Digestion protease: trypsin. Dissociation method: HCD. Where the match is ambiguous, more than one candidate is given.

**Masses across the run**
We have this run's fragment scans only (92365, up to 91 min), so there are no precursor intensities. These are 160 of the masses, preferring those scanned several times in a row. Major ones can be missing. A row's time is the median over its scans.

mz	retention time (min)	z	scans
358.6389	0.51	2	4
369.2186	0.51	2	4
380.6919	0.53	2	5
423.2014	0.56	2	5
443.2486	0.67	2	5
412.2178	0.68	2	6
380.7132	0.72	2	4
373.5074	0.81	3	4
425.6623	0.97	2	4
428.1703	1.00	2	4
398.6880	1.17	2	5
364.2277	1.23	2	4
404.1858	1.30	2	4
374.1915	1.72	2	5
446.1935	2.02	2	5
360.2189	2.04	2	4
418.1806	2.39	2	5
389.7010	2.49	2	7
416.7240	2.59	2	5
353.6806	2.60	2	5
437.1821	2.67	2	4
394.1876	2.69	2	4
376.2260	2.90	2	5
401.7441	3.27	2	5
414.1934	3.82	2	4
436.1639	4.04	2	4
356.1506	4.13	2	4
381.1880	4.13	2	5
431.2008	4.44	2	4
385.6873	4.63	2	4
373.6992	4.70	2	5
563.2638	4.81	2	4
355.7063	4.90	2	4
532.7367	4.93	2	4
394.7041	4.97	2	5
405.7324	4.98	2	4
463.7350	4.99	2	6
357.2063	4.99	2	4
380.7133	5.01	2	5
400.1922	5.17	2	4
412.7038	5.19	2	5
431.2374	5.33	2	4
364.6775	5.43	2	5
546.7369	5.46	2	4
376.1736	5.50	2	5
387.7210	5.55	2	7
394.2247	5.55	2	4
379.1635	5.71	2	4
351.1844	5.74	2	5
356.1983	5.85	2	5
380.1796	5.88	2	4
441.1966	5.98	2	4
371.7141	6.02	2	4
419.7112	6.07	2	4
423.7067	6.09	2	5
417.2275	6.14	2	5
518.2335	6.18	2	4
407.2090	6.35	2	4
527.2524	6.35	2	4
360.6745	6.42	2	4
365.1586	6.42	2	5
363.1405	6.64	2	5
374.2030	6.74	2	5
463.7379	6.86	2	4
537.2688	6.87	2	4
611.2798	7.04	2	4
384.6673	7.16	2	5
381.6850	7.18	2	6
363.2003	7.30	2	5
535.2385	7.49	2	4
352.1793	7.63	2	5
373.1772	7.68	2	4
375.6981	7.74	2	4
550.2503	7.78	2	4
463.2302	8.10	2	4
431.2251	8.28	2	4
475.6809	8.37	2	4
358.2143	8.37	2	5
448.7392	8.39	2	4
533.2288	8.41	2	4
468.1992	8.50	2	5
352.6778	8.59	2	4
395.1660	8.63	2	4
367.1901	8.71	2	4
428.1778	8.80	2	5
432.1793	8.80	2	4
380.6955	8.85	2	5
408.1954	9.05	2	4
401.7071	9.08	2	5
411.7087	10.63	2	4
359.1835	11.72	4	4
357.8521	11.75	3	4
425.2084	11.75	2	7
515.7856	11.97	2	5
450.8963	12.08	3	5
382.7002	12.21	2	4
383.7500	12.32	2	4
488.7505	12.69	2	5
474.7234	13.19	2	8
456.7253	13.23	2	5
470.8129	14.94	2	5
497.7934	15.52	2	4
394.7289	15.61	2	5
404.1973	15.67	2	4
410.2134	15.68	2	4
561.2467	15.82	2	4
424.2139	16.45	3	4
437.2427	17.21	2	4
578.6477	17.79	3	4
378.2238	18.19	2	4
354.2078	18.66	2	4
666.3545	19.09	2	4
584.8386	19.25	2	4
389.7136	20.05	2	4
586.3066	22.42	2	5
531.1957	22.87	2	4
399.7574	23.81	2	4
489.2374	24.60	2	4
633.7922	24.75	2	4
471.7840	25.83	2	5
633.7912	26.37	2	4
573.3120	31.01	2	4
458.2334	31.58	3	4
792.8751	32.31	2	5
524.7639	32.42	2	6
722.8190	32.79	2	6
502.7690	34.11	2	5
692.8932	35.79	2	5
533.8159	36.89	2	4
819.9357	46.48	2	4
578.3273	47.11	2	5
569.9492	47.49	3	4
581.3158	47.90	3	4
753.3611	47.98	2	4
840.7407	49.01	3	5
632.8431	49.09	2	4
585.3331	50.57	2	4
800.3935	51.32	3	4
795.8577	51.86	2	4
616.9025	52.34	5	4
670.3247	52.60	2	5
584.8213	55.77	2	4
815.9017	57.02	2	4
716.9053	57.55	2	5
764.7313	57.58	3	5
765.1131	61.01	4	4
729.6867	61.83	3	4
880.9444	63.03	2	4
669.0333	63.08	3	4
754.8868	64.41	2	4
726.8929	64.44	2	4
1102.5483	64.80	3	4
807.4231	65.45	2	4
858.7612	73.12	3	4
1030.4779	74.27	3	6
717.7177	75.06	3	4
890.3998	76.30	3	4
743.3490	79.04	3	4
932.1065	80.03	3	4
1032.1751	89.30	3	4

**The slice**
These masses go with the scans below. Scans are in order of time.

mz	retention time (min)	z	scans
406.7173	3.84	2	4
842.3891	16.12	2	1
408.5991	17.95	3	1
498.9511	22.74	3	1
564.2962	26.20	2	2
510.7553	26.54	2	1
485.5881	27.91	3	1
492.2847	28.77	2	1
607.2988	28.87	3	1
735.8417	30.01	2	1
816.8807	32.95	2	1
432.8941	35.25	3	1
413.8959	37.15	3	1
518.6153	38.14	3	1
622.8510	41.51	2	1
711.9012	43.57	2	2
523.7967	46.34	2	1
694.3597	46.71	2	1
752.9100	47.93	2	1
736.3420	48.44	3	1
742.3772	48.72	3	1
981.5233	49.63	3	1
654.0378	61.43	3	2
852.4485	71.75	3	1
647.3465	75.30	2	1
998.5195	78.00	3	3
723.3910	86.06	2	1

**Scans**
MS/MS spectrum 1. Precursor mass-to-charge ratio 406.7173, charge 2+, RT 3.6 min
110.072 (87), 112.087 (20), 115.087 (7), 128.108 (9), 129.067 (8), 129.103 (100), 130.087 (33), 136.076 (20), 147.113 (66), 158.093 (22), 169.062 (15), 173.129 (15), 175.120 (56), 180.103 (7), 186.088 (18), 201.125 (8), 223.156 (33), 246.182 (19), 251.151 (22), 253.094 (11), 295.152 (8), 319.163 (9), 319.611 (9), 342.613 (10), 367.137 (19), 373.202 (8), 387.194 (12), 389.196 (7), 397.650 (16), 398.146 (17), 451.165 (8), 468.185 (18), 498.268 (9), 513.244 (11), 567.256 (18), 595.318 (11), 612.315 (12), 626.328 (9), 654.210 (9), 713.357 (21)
Proposed peptide: VTNHDVK (probable)
Peak labels:
147.113 y1
246.182 y2
498.268 y4
612.315 y5
713.357 y6
201.125 b2
567.256 b5
129.103 y1-H2O
130.087 y1-NH3
173.129 a2
367.137 int(NHD)
468.185 int(TNHD)
110.072 immonium H

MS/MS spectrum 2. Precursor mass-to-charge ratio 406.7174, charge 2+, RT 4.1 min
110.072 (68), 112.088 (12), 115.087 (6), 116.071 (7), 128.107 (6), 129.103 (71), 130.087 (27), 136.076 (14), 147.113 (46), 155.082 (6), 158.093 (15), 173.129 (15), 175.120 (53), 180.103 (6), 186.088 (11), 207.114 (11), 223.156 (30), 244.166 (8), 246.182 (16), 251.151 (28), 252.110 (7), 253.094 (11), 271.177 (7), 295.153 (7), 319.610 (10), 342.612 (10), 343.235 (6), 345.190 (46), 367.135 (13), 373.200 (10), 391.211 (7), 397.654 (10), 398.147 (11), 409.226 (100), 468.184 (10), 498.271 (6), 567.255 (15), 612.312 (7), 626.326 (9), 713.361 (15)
The same precursor as scan 1 and at about the same time. The peaks in common include scan 1's b5, y1, y2, y4, y5 and y6.
Proposed peptide: VTNHDVK (probable)
Peak labels:
147.113 y1
246.182 y2
498.271 y4
612.312 y5
713.361 y6
567.255 b5
129.103 y1-H2O
130.087 y1-NH3
173.129 a2
367.135 int(NHD)
468.184 int(TNHD)
110.072 immonium H

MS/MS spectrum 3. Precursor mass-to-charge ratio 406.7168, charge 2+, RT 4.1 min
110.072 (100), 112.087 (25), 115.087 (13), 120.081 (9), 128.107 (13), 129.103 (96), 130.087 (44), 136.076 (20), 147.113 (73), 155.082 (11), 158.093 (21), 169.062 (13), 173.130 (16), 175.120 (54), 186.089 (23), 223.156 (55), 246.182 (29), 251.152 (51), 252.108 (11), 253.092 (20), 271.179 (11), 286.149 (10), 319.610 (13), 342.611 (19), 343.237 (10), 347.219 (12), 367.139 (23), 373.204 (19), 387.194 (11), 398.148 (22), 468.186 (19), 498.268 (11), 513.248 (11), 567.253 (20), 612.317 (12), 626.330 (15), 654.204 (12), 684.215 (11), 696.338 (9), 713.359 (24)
Same precursor as scan 1. Recurring here: that scan's b5, y1, y2, y4, y5 and y6.
Proposed peptide: VTNHDVK (probable)
Peak labels:
147.113 y1
246.182 y2
498.268 y4
612.317 y5
713.359 y6
567.253 b5
129.103 y1-H2O
130.087 y1-NH3
696.338 y6-NH3
173.130 a2
367.139 int(NHD)
468.186 int(TNHD)
110.072 immonium H

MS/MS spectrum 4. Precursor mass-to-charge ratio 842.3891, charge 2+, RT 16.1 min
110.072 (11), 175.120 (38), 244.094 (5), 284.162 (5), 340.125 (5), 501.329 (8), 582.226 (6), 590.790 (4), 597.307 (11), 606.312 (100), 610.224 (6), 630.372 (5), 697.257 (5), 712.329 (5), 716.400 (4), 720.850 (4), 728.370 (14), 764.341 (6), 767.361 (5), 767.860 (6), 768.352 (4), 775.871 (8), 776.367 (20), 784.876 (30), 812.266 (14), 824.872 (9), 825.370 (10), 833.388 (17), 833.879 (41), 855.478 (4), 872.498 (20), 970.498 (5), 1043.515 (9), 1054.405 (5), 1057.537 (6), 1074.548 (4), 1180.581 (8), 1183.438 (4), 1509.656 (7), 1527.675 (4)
Proposed peptide: DQNDHSDLEEGIRR (secure)
Peak labels:
175.120 y1
501.329 y4
630.372 y5
872.498 y7
1074.548 y9
606.312 y10^2
720.850 y12^2
784.876 y13^2
244.094 b2
610.224 b5
697.257 b6
1054.405 b9
1183.438 b10
1509.656 b13
855.478 y7-NH3
970.498 y8-NH3
1057.537 y9-NH3
597.307 y10-H2O^2
712.329 y12-NH3^2
775.871 y13-H2O^2
776.367 y13-NH3^2
340.125 b3-H2O
582.226 a5
833.388 precursor-H2O^2
833.879 precursor-NH3^2
110.072 immonium H

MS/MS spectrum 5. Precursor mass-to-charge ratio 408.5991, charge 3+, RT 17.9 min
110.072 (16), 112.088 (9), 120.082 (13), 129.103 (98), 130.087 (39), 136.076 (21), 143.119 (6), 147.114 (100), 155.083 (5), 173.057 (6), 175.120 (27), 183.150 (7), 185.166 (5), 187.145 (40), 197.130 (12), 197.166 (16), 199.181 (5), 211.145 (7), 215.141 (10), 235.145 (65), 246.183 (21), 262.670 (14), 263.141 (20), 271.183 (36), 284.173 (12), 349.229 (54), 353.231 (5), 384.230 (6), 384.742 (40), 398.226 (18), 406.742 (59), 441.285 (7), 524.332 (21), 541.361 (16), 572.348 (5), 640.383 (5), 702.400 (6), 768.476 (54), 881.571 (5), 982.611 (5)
Proposed peptide: KITLPVRPATK (secure)
Peak labels:
147.114 y1
572.348 y5
768.476 y7
384.742 y7^2
881.571 y8
441.285 y8^2
982.611 y9
129.103 y1-H2O
130.087 y1-NH3
353.231 int(PVR)
112.088 immonium R-NH3

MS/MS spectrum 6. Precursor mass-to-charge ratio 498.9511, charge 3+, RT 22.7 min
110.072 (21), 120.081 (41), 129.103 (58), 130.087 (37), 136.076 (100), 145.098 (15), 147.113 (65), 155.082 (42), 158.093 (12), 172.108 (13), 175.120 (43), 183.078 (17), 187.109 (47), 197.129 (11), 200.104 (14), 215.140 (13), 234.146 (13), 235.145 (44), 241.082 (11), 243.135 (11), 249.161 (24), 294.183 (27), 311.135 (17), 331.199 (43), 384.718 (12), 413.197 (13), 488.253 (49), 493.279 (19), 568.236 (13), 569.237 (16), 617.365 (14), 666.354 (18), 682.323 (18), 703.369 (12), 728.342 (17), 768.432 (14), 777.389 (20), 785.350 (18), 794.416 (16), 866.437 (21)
Proposed peptide: RERPPELLETVR (uncertain)
Peak labels:
175.120 y1
617.365 y5
158.093 y1-NH3
493.279 precursor-NH3^3

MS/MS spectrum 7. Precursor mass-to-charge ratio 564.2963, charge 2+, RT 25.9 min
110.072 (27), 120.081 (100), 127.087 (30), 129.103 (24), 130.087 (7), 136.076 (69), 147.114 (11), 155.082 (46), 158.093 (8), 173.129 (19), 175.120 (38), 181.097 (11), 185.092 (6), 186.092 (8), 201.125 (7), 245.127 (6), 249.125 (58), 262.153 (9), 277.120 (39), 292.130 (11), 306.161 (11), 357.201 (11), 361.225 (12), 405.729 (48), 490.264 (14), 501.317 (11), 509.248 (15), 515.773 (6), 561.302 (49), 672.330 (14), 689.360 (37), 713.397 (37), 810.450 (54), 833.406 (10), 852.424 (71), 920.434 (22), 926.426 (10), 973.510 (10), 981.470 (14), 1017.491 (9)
Proposed peptide: GPYPPDQVVR (secure)
Peak labels:
175.120 y1
501.317 y4
713.397 y6
357.201 y6^2
810.450 y7
405.729 y7^2
973.510 y8
155.082 b2
158.093 y1-NH3
127.087 a2
136.076 immonium Y
Probable co-eluting peptide: FEYQAEVSR, charge 2, m/z 564.77; its peaks: y2 262.153, b2 277.120, y4 490.264, y5 561.302, y6 689.360, y7 852.424, y8 981.470

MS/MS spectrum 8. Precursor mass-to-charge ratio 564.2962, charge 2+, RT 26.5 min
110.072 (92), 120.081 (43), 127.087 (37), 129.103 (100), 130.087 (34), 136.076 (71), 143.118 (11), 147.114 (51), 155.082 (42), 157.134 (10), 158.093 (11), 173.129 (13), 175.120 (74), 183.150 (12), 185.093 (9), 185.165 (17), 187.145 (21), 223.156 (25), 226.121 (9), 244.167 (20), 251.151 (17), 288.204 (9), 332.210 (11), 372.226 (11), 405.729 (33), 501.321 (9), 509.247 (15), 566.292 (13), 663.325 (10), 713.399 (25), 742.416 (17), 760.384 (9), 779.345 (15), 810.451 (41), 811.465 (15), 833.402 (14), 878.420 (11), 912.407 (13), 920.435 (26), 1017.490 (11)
The same precursor as scan 7. Shared peaks include that scan's b2, y1, y4, y6, y7 and y7^2.
Proposed peptide: GPYPPDQVVR (secure)
Peak labels:
175.120 y1
501.321 y4
713.399 y6
810.451 y7
405.729 y7^2
155.082 b2
158.093 y1-NH3
127.087 a2
136.076 immonium Y

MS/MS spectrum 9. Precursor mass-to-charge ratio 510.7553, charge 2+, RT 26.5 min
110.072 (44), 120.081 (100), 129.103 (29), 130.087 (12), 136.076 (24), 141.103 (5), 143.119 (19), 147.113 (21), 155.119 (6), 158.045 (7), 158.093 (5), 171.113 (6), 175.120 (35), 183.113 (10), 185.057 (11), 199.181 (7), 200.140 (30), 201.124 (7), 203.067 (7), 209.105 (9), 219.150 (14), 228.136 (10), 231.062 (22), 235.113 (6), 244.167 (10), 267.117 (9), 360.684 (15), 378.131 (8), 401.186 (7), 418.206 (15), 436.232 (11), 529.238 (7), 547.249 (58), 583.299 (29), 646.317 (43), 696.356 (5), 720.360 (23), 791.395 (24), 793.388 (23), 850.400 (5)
Proposed peptide: GLMEQDLSK (probable)
Peak labels:
147.113 y1
850.400 y7
171.113 b2
129.103 y1-H2O
130.087 y1-NH3
143.119 a2

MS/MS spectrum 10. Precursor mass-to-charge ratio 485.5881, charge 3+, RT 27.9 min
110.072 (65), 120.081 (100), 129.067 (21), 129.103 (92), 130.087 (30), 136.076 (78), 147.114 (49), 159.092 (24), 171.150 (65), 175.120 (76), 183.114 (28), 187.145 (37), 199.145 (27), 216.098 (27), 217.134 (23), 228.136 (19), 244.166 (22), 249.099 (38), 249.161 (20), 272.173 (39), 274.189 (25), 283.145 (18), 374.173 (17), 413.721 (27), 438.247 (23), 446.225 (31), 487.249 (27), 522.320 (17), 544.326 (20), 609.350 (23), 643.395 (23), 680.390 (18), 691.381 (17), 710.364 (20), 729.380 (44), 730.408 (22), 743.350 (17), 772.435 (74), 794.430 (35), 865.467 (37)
Proposed peptide: LNTNFANASHLPR (secure)
Peak labels:
175.120 y1
272.173 y2
522.320 y4
609.350 y5
680.390 y6
794.430 y7
865.467 y8
228.136 b2
110.072 immonium H
120.081 immonium F

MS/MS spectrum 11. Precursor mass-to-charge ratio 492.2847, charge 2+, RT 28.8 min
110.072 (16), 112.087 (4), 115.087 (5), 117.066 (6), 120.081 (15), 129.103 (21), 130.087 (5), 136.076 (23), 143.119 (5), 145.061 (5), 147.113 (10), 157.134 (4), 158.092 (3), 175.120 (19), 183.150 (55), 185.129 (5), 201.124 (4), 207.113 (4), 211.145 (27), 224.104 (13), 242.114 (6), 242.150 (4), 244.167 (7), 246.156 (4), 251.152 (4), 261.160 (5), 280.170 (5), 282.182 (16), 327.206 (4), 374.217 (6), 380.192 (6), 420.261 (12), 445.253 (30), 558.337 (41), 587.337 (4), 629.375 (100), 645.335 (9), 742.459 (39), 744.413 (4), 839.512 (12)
Proposed peptide: GSPLALAQAR (secure)
Peak labels:
175.120 y1
246.156 y2
374.217 y3
445.253 y4
558.337 y5
629.375 y6
742.459 y7
839.512 y8
420.261 y8^2
145.061 b2
242.114 b3
158.092 y1-NH3
224.104 b3-H2O
117.066 a2
157.134 int(LA-CO)
183.150 int(PL-CO)
185.129 int(LA)
211.145 int(PL)
282.182 int(PLA)
112.087 immonium R-NH3

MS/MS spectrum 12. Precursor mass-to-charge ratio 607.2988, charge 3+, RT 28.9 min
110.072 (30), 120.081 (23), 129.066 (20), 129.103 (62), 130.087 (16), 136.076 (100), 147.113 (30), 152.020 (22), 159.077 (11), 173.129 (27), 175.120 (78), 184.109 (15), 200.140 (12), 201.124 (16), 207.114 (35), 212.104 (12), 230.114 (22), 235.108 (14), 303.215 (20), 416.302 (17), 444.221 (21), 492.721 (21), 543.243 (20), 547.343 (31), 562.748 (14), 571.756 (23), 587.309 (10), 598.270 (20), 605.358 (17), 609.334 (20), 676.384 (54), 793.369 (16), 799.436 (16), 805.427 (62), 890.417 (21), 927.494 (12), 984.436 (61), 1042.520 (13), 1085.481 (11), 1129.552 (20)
Proposed peptide: YAGASNLSEGASESLHVK (uncertain)
Peak labels:
147.113 y1
799.436 y7
927.494 y9
235.108 b2
129.103 y1-H2O
130.087 y1-NH3
207.114 a2
110.072 immonium H
136.076 immonium Y

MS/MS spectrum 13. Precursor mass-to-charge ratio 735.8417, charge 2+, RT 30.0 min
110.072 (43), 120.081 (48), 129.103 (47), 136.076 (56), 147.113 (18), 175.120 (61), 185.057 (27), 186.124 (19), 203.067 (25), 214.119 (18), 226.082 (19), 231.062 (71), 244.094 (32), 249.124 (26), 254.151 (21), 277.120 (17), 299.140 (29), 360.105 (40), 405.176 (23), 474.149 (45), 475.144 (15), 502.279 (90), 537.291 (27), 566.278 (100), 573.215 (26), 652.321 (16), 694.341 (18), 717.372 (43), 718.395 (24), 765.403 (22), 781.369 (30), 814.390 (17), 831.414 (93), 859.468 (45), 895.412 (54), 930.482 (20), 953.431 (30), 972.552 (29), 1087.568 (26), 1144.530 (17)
Proposed peptide: FEQIMEETTTNK (probable)
Peak labels:
147.113 y1
953.431 y8
277.120 b2
405.176 b3
129.103 y1-H2O
249.124 a2
120.081 immonium F
Probable co-eluting peptide: DDENVNSQPFM[Oxidation]R, charge 2, m/z 734.31; its peaks: y1 175.120, b2 231.062, b3 360.105, b4 474.149, y4 566.278, b5 573.215, y6 781.369, y7 895.412

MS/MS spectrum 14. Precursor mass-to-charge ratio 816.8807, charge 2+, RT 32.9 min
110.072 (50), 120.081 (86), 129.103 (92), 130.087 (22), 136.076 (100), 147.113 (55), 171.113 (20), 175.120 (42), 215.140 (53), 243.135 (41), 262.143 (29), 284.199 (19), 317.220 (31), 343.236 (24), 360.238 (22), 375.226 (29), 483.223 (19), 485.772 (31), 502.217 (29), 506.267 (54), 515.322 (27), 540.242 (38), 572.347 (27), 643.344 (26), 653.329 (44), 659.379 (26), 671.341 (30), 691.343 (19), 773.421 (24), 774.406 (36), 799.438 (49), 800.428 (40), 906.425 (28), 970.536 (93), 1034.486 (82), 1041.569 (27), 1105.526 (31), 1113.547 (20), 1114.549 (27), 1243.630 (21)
Proposed peptide: IEGNNAGADDAVMLDK (secure)
Peak labels:
147.113 y1
262.143 y2
375.226 y3
506.267 y4
906.425 y8
1034.486 y10
1105.526 y11
243.135 b2
129.103 y1-H2O
130.087 y1-NH3
215.140 a2

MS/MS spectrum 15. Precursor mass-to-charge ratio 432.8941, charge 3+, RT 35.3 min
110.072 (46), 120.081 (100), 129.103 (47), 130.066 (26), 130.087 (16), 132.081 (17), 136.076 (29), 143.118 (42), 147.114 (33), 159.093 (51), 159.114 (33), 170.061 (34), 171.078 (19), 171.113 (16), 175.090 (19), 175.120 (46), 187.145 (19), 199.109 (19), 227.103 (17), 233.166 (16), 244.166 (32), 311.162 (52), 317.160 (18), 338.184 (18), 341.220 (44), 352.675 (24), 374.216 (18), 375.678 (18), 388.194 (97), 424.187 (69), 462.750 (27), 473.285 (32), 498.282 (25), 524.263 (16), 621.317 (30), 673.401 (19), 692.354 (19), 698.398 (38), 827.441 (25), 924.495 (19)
Proposed peptide: WSVPESLSHVR (secure)
Peak labels:
175.120 y1
498.282 y4
698.398 y6
827.441 y7
924.495 y8
462.750 y8^2
338.184 int(LSH)
110.072 immonium H
159.093 immonium W

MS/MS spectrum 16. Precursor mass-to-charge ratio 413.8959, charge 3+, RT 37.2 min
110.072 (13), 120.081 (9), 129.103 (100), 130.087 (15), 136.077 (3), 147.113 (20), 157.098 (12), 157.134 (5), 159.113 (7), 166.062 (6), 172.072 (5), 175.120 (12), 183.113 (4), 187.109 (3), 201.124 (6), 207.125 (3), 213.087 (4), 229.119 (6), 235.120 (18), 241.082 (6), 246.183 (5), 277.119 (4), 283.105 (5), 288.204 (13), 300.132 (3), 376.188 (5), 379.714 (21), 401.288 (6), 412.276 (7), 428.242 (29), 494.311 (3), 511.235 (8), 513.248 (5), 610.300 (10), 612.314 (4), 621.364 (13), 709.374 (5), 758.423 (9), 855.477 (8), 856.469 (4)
Proposed peptide: GVIDPHFEVVK (secure)
Peak labels:
147.113 y1
246.183 y2
621.364 y5
758.423 y6
379.714 y6^2
855.477 y7
428.242 y7^2
157.098 b2
130.087 y1-NH3
129.103 a2
201.124 int(ID-CO)
207.125 int(PH-CO)
213.087 int(DP)
229.119 int(ID)
235.120 int(PH)
277.119 int(FE)
376.188 int(FEV)
511.235 int(PHFE)
513.248 int(HFEV)
610.300 int(PHFEV)
709.374 int(PHFEVV)
110.072 immonium H
120.081 immonium F

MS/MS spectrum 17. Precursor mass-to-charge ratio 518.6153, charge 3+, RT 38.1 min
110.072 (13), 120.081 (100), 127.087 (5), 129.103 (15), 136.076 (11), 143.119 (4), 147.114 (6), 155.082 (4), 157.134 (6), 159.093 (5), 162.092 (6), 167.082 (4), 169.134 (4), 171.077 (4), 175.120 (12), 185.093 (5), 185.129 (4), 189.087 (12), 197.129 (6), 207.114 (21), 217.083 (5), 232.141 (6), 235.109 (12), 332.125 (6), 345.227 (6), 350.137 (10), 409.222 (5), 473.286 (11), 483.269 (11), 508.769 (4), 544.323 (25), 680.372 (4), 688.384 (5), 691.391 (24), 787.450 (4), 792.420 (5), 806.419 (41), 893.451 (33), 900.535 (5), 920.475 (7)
Proposed peptide: SEGPSPVIVHVTGFK (probable)
Peak labels:
147.114 y1
688.384 y6
787.450 y7
900.535 y8
217.083 b2
129.103 y1-H2O
189.087 a2
110.072 immonium H
120.081 immonium F

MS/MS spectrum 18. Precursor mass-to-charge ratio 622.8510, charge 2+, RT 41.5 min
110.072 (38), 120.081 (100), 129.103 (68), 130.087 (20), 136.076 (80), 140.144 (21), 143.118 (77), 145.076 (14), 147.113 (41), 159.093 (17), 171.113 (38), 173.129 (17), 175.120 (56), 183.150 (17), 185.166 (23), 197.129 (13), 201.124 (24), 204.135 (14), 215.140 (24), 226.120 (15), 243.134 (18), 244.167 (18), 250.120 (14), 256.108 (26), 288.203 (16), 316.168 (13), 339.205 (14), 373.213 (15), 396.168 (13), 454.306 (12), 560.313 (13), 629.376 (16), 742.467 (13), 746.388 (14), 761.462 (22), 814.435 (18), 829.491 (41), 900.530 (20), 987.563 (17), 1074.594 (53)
Proposed peptide: AVSSASLNNLLR (secure)
Peak labels:
175.120 y1
288.203 y2
629.376 y5
742.467 y6
829.491 y7
900.530 y8
987.563 y9
1074.594 y10
171.113 b2
143.118 a2

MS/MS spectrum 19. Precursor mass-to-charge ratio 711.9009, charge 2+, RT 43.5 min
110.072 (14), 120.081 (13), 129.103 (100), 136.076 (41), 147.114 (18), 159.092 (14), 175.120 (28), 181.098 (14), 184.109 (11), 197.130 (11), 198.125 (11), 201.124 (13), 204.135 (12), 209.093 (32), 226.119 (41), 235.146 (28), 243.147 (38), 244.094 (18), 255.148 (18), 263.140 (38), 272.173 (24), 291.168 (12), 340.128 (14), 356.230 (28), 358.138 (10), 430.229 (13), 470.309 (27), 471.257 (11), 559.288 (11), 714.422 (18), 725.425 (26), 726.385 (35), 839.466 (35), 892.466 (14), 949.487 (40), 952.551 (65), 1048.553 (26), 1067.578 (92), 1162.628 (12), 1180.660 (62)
Proposed peptide: NKIDILSLSYTR (secure)
Peak labels:
175.120 y1
726.385 y6
839.466 y7
952.551 y8
1067.578 y9
1180.660 y10
243.147 b2
356.230 b3
471.257 b4
226.119 b2-NH3
201.124 int(LS)
136.076 immonium Y

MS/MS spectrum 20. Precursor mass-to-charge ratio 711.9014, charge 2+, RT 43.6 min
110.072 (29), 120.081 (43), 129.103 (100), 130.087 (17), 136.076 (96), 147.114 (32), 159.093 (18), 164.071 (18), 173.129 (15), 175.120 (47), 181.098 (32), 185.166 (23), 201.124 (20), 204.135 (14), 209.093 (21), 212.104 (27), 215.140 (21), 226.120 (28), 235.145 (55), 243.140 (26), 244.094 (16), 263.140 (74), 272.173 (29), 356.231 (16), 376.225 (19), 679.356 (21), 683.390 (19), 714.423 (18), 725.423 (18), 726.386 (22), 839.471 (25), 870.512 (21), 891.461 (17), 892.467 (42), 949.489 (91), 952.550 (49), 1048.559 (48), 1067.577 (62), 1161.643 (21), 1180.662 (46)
Same precursor as scan 19 and at about the same time. The peaks in common include scan 19's b3, y1, y6, y7, y8, y9 and y10.
Proposed peptide: NKIDILSLSYTR (secure)
Peak labels:
175.120 y1
726.386 y6
839.471 y7
952.550 y8
1067.577 y9
1180.662 y10
356.231 b3
226.120 b2-NH3
136.076 immonium Y
Probable co-eluting peptide: YVIVGGGVAAGYAAR, charge 2, m/z 712.39; its peaks: b2 263.140, b3 376.225, y7 679.356, y10 892.467, y11 949.489, y12 1048.559, y13 1161.643

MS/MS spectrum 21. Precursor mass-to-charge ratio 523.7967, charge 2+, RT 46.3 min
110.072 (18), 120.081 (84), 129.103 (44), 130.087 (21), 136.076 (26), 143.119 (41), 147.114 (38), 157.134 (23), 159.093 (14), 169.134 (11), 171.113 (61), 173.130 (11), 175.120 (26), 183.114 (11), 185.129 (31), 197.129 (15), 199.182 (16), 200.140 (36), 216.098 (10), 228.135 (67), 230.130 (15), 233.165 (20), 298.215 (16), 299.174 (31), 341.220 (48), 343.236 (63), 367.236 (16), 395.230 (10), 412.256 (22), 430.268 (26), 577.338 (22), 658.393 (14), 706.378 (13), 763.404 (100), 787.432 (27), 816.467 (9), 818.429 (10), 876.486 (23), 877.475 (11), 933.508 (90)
Proposed peptide: IGLGEFSPVK (secure)
Peak labels:
147.114 y1
343.236 y3
430.268 y4
577.338 y5
706.378 y6
763.404 y7
876.486 y8
933.508 y9
171.113 b2
341.220 b4
129.103 y1-H2O
130.087 y1-NH3
412.256 y4-H2O
143.119 a2
169.134 int(PV-CO)
197.129 int(PV)
228.135 int(GLG)
120.081 immonium F

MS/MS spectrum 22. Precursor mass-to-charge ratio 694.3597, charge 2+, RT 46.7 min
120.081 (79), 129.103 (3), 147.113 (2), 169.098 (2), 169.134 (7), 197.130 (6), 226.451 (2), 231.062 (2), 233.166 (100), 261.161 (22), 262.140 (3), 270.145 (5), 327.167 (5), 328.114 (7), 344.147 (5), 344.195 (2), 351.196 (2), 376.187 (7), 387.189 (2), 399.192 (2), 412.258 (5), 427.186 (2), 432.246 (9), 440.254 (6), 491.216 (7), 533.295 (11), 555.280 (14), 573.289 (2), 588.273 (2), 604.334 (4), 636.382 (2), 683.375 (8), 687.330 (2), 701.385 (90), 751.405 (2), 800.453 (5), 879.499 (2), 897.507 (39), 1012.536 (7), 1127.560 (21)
Proposed peptide: FIDDPAPPTGLDK with an M+2 precursor (probable)
Peak labels:
147.113 y1
262.140 y2
432.246 y4
533.295 y5
261.161 b2
376.187 b3
491.216 b4
588.273 b5
129.103 y1-H2O
233.166 a2
169.098 int(PA)
231.062 int(DD)
328.114 int(DDP)
344.147 int(IDD)
387.189 int(TGLD)
120.081 immonium F

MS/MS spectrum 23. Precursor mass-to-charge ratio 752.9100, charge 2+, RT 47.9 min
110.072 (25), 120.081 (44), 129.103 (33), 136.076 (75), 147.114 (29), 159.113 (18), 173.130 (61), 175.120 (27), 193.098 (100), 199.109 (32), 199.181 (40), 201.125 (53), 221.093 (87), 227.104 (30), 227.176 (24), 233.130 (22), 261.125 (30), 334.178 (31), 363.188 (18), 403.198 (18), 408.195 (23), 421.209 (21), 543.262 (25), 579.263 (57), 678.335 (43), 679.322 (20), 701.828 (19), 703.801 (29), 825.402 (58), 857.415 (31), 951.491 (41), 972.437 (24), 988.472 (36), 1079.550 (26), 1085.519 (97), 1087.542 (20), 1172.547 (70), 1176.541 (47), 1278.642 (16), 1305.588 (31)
Proposed peptide: LIAQQGSFLSDVAR (probable)
Peak labels:
175.120 y1
951.491 y9
1079.550 y10
1278.642 y12
227.176 b2
199.181 a2
120.081 immonium F
Probable co-eluting peptide: GYISPYFVTDSEK, charge 2, m/z 753.36; its peaks: y1 147.114, b2 221.093, b3 334.178, y3 363.188, b4 421.209, y5 579.263, y6 678.335, y7 825.402, y9 1085.519, y10 1172.547

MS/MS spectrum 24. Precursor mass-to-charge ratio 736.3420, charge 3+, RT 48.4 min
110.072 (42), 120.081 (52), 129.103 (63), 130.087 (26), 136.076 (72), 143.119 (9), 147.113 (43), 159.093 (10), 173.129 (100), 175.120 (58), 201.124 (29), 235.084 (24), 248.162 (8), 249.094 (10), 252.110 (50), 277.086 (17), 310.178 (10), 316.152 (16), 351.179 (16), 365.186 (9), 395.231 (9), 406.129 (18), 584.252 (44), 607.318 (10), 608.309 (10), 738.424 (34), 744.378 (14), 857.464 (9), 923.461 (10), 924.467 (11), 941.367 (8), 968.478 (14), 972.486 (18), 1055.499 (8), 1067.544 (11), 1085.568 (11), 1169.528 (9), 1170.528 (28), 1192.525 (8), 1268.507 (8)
Proposed peptide: NHVGFDSDSYLDLHEISMK (secure)
Peak labels:
147.113 y1
365.186 y3
607.318 y5
744.378 y6
857.464 y7
972.486 y8
1085.568 y9
252.110 b2
351.179 b3
129.103 y1-H2O
130.087 y1-NH3
235.084 b2-NH3
173.129 int(IS-CO)
201.124 int(IS)
110.072 immonium H
120.081 immonium F
136.076 immonium Y

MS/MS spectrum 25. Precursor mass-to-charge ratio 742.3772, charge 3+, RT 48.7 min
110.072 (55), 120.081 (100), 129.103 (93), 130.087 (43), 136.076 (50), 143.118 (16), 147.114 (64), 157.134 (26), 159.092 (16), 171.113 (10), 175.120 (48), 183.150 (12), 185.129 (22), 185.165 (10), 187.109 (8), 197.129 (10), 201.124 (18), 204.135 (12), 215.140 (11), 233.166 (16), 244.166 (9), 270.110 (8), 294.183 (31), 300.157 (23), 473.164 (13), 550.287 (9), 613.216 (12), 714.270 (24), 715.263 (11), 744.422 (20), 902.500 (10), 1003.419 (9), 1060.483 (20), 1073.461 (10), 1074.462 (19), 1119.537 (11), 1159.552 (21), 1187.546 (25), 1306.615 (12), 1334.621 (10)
Proposed peptide: IADLGPDIKLEPDEEEGTVGK (probable)
Peak labels:
147.114 y1
204.135 y2
1060.483 y10
185.129 b2
300.157 b3
129.103 y1-H2O
130.087 y1-NH3
187.109 y2-NH3
157.134 a2
270.110 int(GPD)

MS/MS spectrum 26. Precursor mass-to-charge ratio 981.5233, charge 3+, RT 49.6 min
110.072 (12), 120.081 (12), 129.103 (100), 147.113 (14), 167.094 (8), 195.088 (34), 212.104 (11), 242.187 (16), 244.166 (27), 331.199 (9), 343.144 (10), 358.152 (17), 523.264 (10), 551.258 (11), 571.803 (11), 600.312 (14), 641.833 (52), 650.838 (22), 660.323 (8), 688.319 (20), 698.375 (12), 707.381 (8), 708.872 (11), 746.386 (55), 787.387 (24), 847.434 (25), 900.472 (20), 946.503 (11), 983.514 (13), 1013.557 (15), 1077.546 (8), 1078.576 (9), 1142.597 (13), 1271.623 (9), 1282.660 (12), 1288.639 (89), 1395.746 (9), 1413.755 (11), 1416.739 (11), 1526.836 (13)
Proposed peptide: ALNDHHVLLEGTLLKPNMVTPGFNSPK (favoured)
Peak labels:
147.113 y1
244.166 y2
331.199 y3
746.386 y7
847.434 y8
946.503 y9
1077.546 y10
1288.639 y12
1416.739 y13
708.872 y13^2
551.258 b5
688.319 b6
787.387 b7
900.472 b8
1013.557 b9
1142.597 b10
571.803 b10^2
600.312 b11^2
650.838 b12^2
1413.755 b13
707.381 b13^2
1526.836 b14
129.103 y1-H2O
1271.623 y12-NH3
1282.660 b12-H2O
641.833 b12-H2O^2
1395.746 b13-H2O
698.375 b13-H2O^2
523.264 a5
660.323 a6
212.104 int(PN)
242.187 int(LK)
343.144 int(PNM)
110.072 immonium H
120.081 immonium F

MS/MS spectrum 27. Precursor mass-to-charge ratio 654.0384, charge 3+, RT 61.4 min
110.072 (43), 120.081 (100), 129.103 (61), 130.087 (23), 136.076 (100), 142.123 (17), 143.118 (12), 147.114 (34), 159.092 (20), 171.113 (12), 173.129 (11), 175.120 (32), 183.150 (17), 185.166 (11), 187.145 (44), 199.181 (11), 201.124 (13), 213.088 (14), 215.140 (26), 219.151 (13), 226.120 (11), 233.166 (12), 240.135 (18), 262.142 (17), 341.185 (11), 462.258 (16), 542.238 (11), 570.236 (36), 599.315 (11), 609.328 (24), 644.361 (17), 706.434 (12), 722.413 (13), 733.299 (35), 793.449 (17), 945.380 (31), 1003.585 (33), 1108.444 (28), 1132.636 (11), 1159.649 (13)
Proposed peptide: ITGTVLDKEPLAIFSIDK (uncertain); ITGTVIDKEPLAIFSIDK (uncertain)
Peak labels, taking the likeliest candidate:
147.114 y1
262.142 y2
462.258 y4
609.328 y5
722.413 y6
793.449 y7
1003.585 y9
1132.636 y10
215.140 b2
129.103 y1-H2O
130.087 y1-NH3
187.145 a2
120.081 immonium F

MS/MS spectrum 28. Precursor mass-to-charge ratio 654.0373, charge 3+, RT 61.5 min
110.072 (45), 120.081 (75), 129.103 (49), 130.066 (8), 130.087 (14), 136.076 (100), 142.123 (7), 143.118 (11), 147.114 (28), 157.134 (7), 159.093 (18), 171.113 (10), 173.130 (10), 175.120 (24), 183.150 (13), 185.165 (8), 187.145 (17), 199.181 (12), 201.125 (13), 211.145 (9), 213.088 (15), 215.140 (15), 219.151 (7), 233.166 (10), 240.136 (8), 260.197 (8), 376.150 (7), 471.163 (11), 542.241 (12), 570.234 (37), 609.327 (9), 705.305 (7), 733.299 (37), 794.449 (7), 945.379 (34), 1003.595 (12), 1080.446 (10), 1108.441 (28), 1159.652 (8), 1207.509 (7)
Proposed peptide: ITGTVLDKEPLAIFSIDK (uncertain); ITGTVIDKEPLAIFSIDK (uncertain)
Peak labels, taking the likeliest candidate:
147.114 y1
609.327 y5
1003.595 y9
215.140 b2
129.103 y1-H2O
130.087 y1-NH3
187.145 a2
120.081 immonium F

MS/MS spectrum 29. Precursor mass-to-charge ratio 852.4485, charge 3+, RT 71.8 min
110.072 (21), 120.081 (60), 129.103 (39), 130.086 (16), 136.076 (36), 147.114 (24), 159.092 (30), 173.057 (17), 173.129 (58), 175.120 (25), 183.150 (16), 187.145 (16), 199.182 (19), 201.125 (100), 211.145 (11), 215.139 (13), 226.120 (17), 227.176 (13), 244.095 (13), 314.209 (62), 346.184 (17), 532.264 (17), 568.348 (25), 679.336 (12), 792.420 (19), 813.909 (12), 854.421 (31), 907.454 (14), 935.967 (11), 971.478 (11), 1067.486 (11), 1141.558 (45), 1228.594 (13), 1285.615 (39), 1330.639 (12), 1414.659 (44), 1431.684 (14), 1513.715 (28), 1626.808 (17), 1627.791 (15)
Proposed peptide: SLLLSTAGSVLVEGSPHDLFWGGGR (secure)
Peak labels:
175.120 y1
346.184 y4
532.264 y5
679.336 y6
792.420 y7
907.454 y8
1141.558 y10
1228.594 y11
1285.615 y12
1414.659 y13
1513.715 y14
1626.808 y15
813.909 y15^2
201.125 b2
314.209 b3
173.129 a2
199.182 int(LL-CO)
227.176 int(LL)
110.072 immonium H
120.081 immonium F
159.092 immonium W

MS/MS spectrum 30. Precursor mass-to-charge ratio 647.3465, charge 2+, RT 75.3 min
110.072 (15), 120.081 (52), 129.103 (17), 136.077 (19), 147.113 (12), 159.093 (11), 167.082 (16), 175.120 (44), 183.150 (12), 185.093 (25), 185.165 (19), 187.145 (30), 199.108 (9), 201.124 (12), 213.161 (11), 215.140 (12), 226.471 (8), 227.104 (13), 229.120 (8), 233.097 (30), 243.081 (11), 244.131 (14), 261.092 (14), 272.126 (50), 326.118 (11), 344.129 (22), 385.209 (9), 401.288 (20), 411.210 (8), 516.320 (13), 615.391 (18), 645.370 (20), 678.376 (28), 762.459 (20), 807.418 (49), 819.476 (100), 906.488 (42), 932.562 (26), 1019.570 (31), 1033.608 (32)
Proposed peptide: EMTLGFVDLLR (secure)
Peak labels:
175.120 y1
401.288 y3
516.320 y4
615.391 y5
762.459 y6
819.476 y7
932.562 y8
1033.608 y9
261.092 b2
243.081 b2-H2O
344.129 b3-H2O
233.097 a2
187.145 int(TL-CO)
201.124 int(DL-CO)
215.140 int(TL)
229.120 int(DL)
120.081 immonium F

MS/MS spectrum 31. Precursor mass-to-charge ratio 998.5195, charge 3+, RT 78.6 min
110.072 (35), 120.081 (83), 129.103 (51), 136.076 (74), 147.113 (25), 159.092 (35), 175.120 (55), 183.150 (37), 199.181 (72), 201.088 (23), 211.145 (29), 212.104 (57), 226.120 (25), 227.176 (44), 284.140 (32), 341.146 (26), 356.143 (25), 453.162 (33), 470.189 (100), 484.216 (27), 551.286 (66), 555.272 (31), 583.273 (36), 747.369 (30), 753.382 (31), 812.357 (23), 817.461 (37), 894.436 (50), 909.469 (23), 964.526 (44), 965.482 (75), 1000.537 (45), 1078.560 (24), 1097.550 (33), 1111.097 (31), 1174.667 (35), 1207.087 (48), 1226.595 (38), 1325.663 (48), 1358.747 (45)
Proposed peptide: AEAPVGFTPPQLDPNTPSPIFGGSTGGLLR (uncertain)
Peak labels:
175.120 y1
817.461 y9
964.526 y10
1174.667 y12
1358.747 y14
1111.097 y22^2
201.088 b2
551.286 int(PPQLD)
120.081 immonium F

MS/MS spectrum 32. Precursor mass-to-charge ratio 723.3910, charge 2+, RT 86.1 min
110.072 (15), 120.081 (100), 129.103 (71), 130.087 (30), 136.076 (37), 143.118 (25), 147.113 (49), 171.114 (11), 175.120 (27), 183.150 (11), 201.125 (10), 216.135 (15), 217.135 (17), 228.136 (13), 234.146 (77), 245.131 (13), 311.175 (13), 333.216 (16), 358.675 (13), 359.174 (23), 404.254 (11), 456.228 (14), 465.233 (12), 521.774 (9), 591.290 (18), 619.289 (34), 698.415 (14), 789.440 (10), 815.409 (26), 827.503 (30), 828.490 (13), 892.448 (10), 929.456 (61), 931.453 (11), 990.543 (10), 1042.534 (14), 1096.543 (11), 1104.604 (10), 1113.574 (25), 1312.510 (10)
Proposed peptide: PPFNYPVNLAVSK (secure)
Peak labels:
147.113 y1
234.146 y2
333.216 y3
404.254 y4
827.503 y8
1104.604 y10
456.228 b4
619.289 b5
815.409 b7
929.456 b8
1042.534 b9
1113.574 b10
129.103 y1-H2O
130.087 y1-NH3
216.135 y2-H2O
1096.543 b10-NH3
591.290 a5
143.118 int(AV-CO)
171.114 int(AV)
217.135 int(PF-CO)
228.136 int(NL)
245.131 int(PF)
311.175 int(PVN)
359.174 int(PFN)
120.081 immonium F
136.076 immonium Y

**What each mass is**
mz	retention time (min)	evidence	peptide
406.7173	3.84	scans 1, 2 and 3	VTNHDVK
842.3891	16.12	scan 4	DQNDHSDLEEGIRR
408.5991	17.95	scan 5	KITLPVRPATK
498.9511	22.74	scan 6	RERPPELLETVR (uncertain)
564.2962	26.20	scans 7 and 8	GPYPPDQVVR
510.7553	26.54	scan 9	GLMEQDLSK
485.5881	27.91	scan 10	LNTNFANASHLPR
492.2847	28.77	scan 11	GSPLALAQAR
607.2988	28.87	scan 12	YAGASNLSEGASESLHVK (uncertain)
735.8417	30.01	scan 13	FEQIMEETTTNK
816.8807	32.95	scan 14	IEGNNAGADDAVMLDK
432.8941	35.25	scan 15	WSVPESLSHVR
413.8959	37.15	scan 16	GVIDPHFEVVK
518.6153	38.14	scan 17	SEGPSPVIVHVTGFK
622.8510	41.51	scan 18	AVSSASLNNLLR
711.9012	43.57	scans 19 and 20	NKIDILSLSYTR
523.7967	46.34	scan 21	IGLGEFSPVK
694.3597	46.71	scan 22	FIDDPAPPTGLDK with an M+2 precursor
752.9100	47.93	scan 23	LIAQQGSFLSDVAR
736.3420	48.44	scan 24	NHVGFDSDSYLDLHEISMK
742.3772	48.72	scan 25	IADLGPDIKLEPDEEEGTVGK
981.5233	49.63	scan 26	ALNDHHVLLEGTLLKPNMVTPGFNSPK (uncertain)
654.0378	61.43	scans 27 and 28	ITGTVLDKEPLAIFSIDK (I or L uncertain)
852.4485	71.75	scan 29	SLLLSTAGSVLVEGSPHDLFWGGGR
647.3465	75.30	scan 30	EMTLGFVDLLR
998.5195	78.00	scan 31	AEAPVGFTPPQLDPNTPSPIFGGSTGGLLR (uncertain)
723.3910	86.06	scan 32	PPFNYPVNLAVSK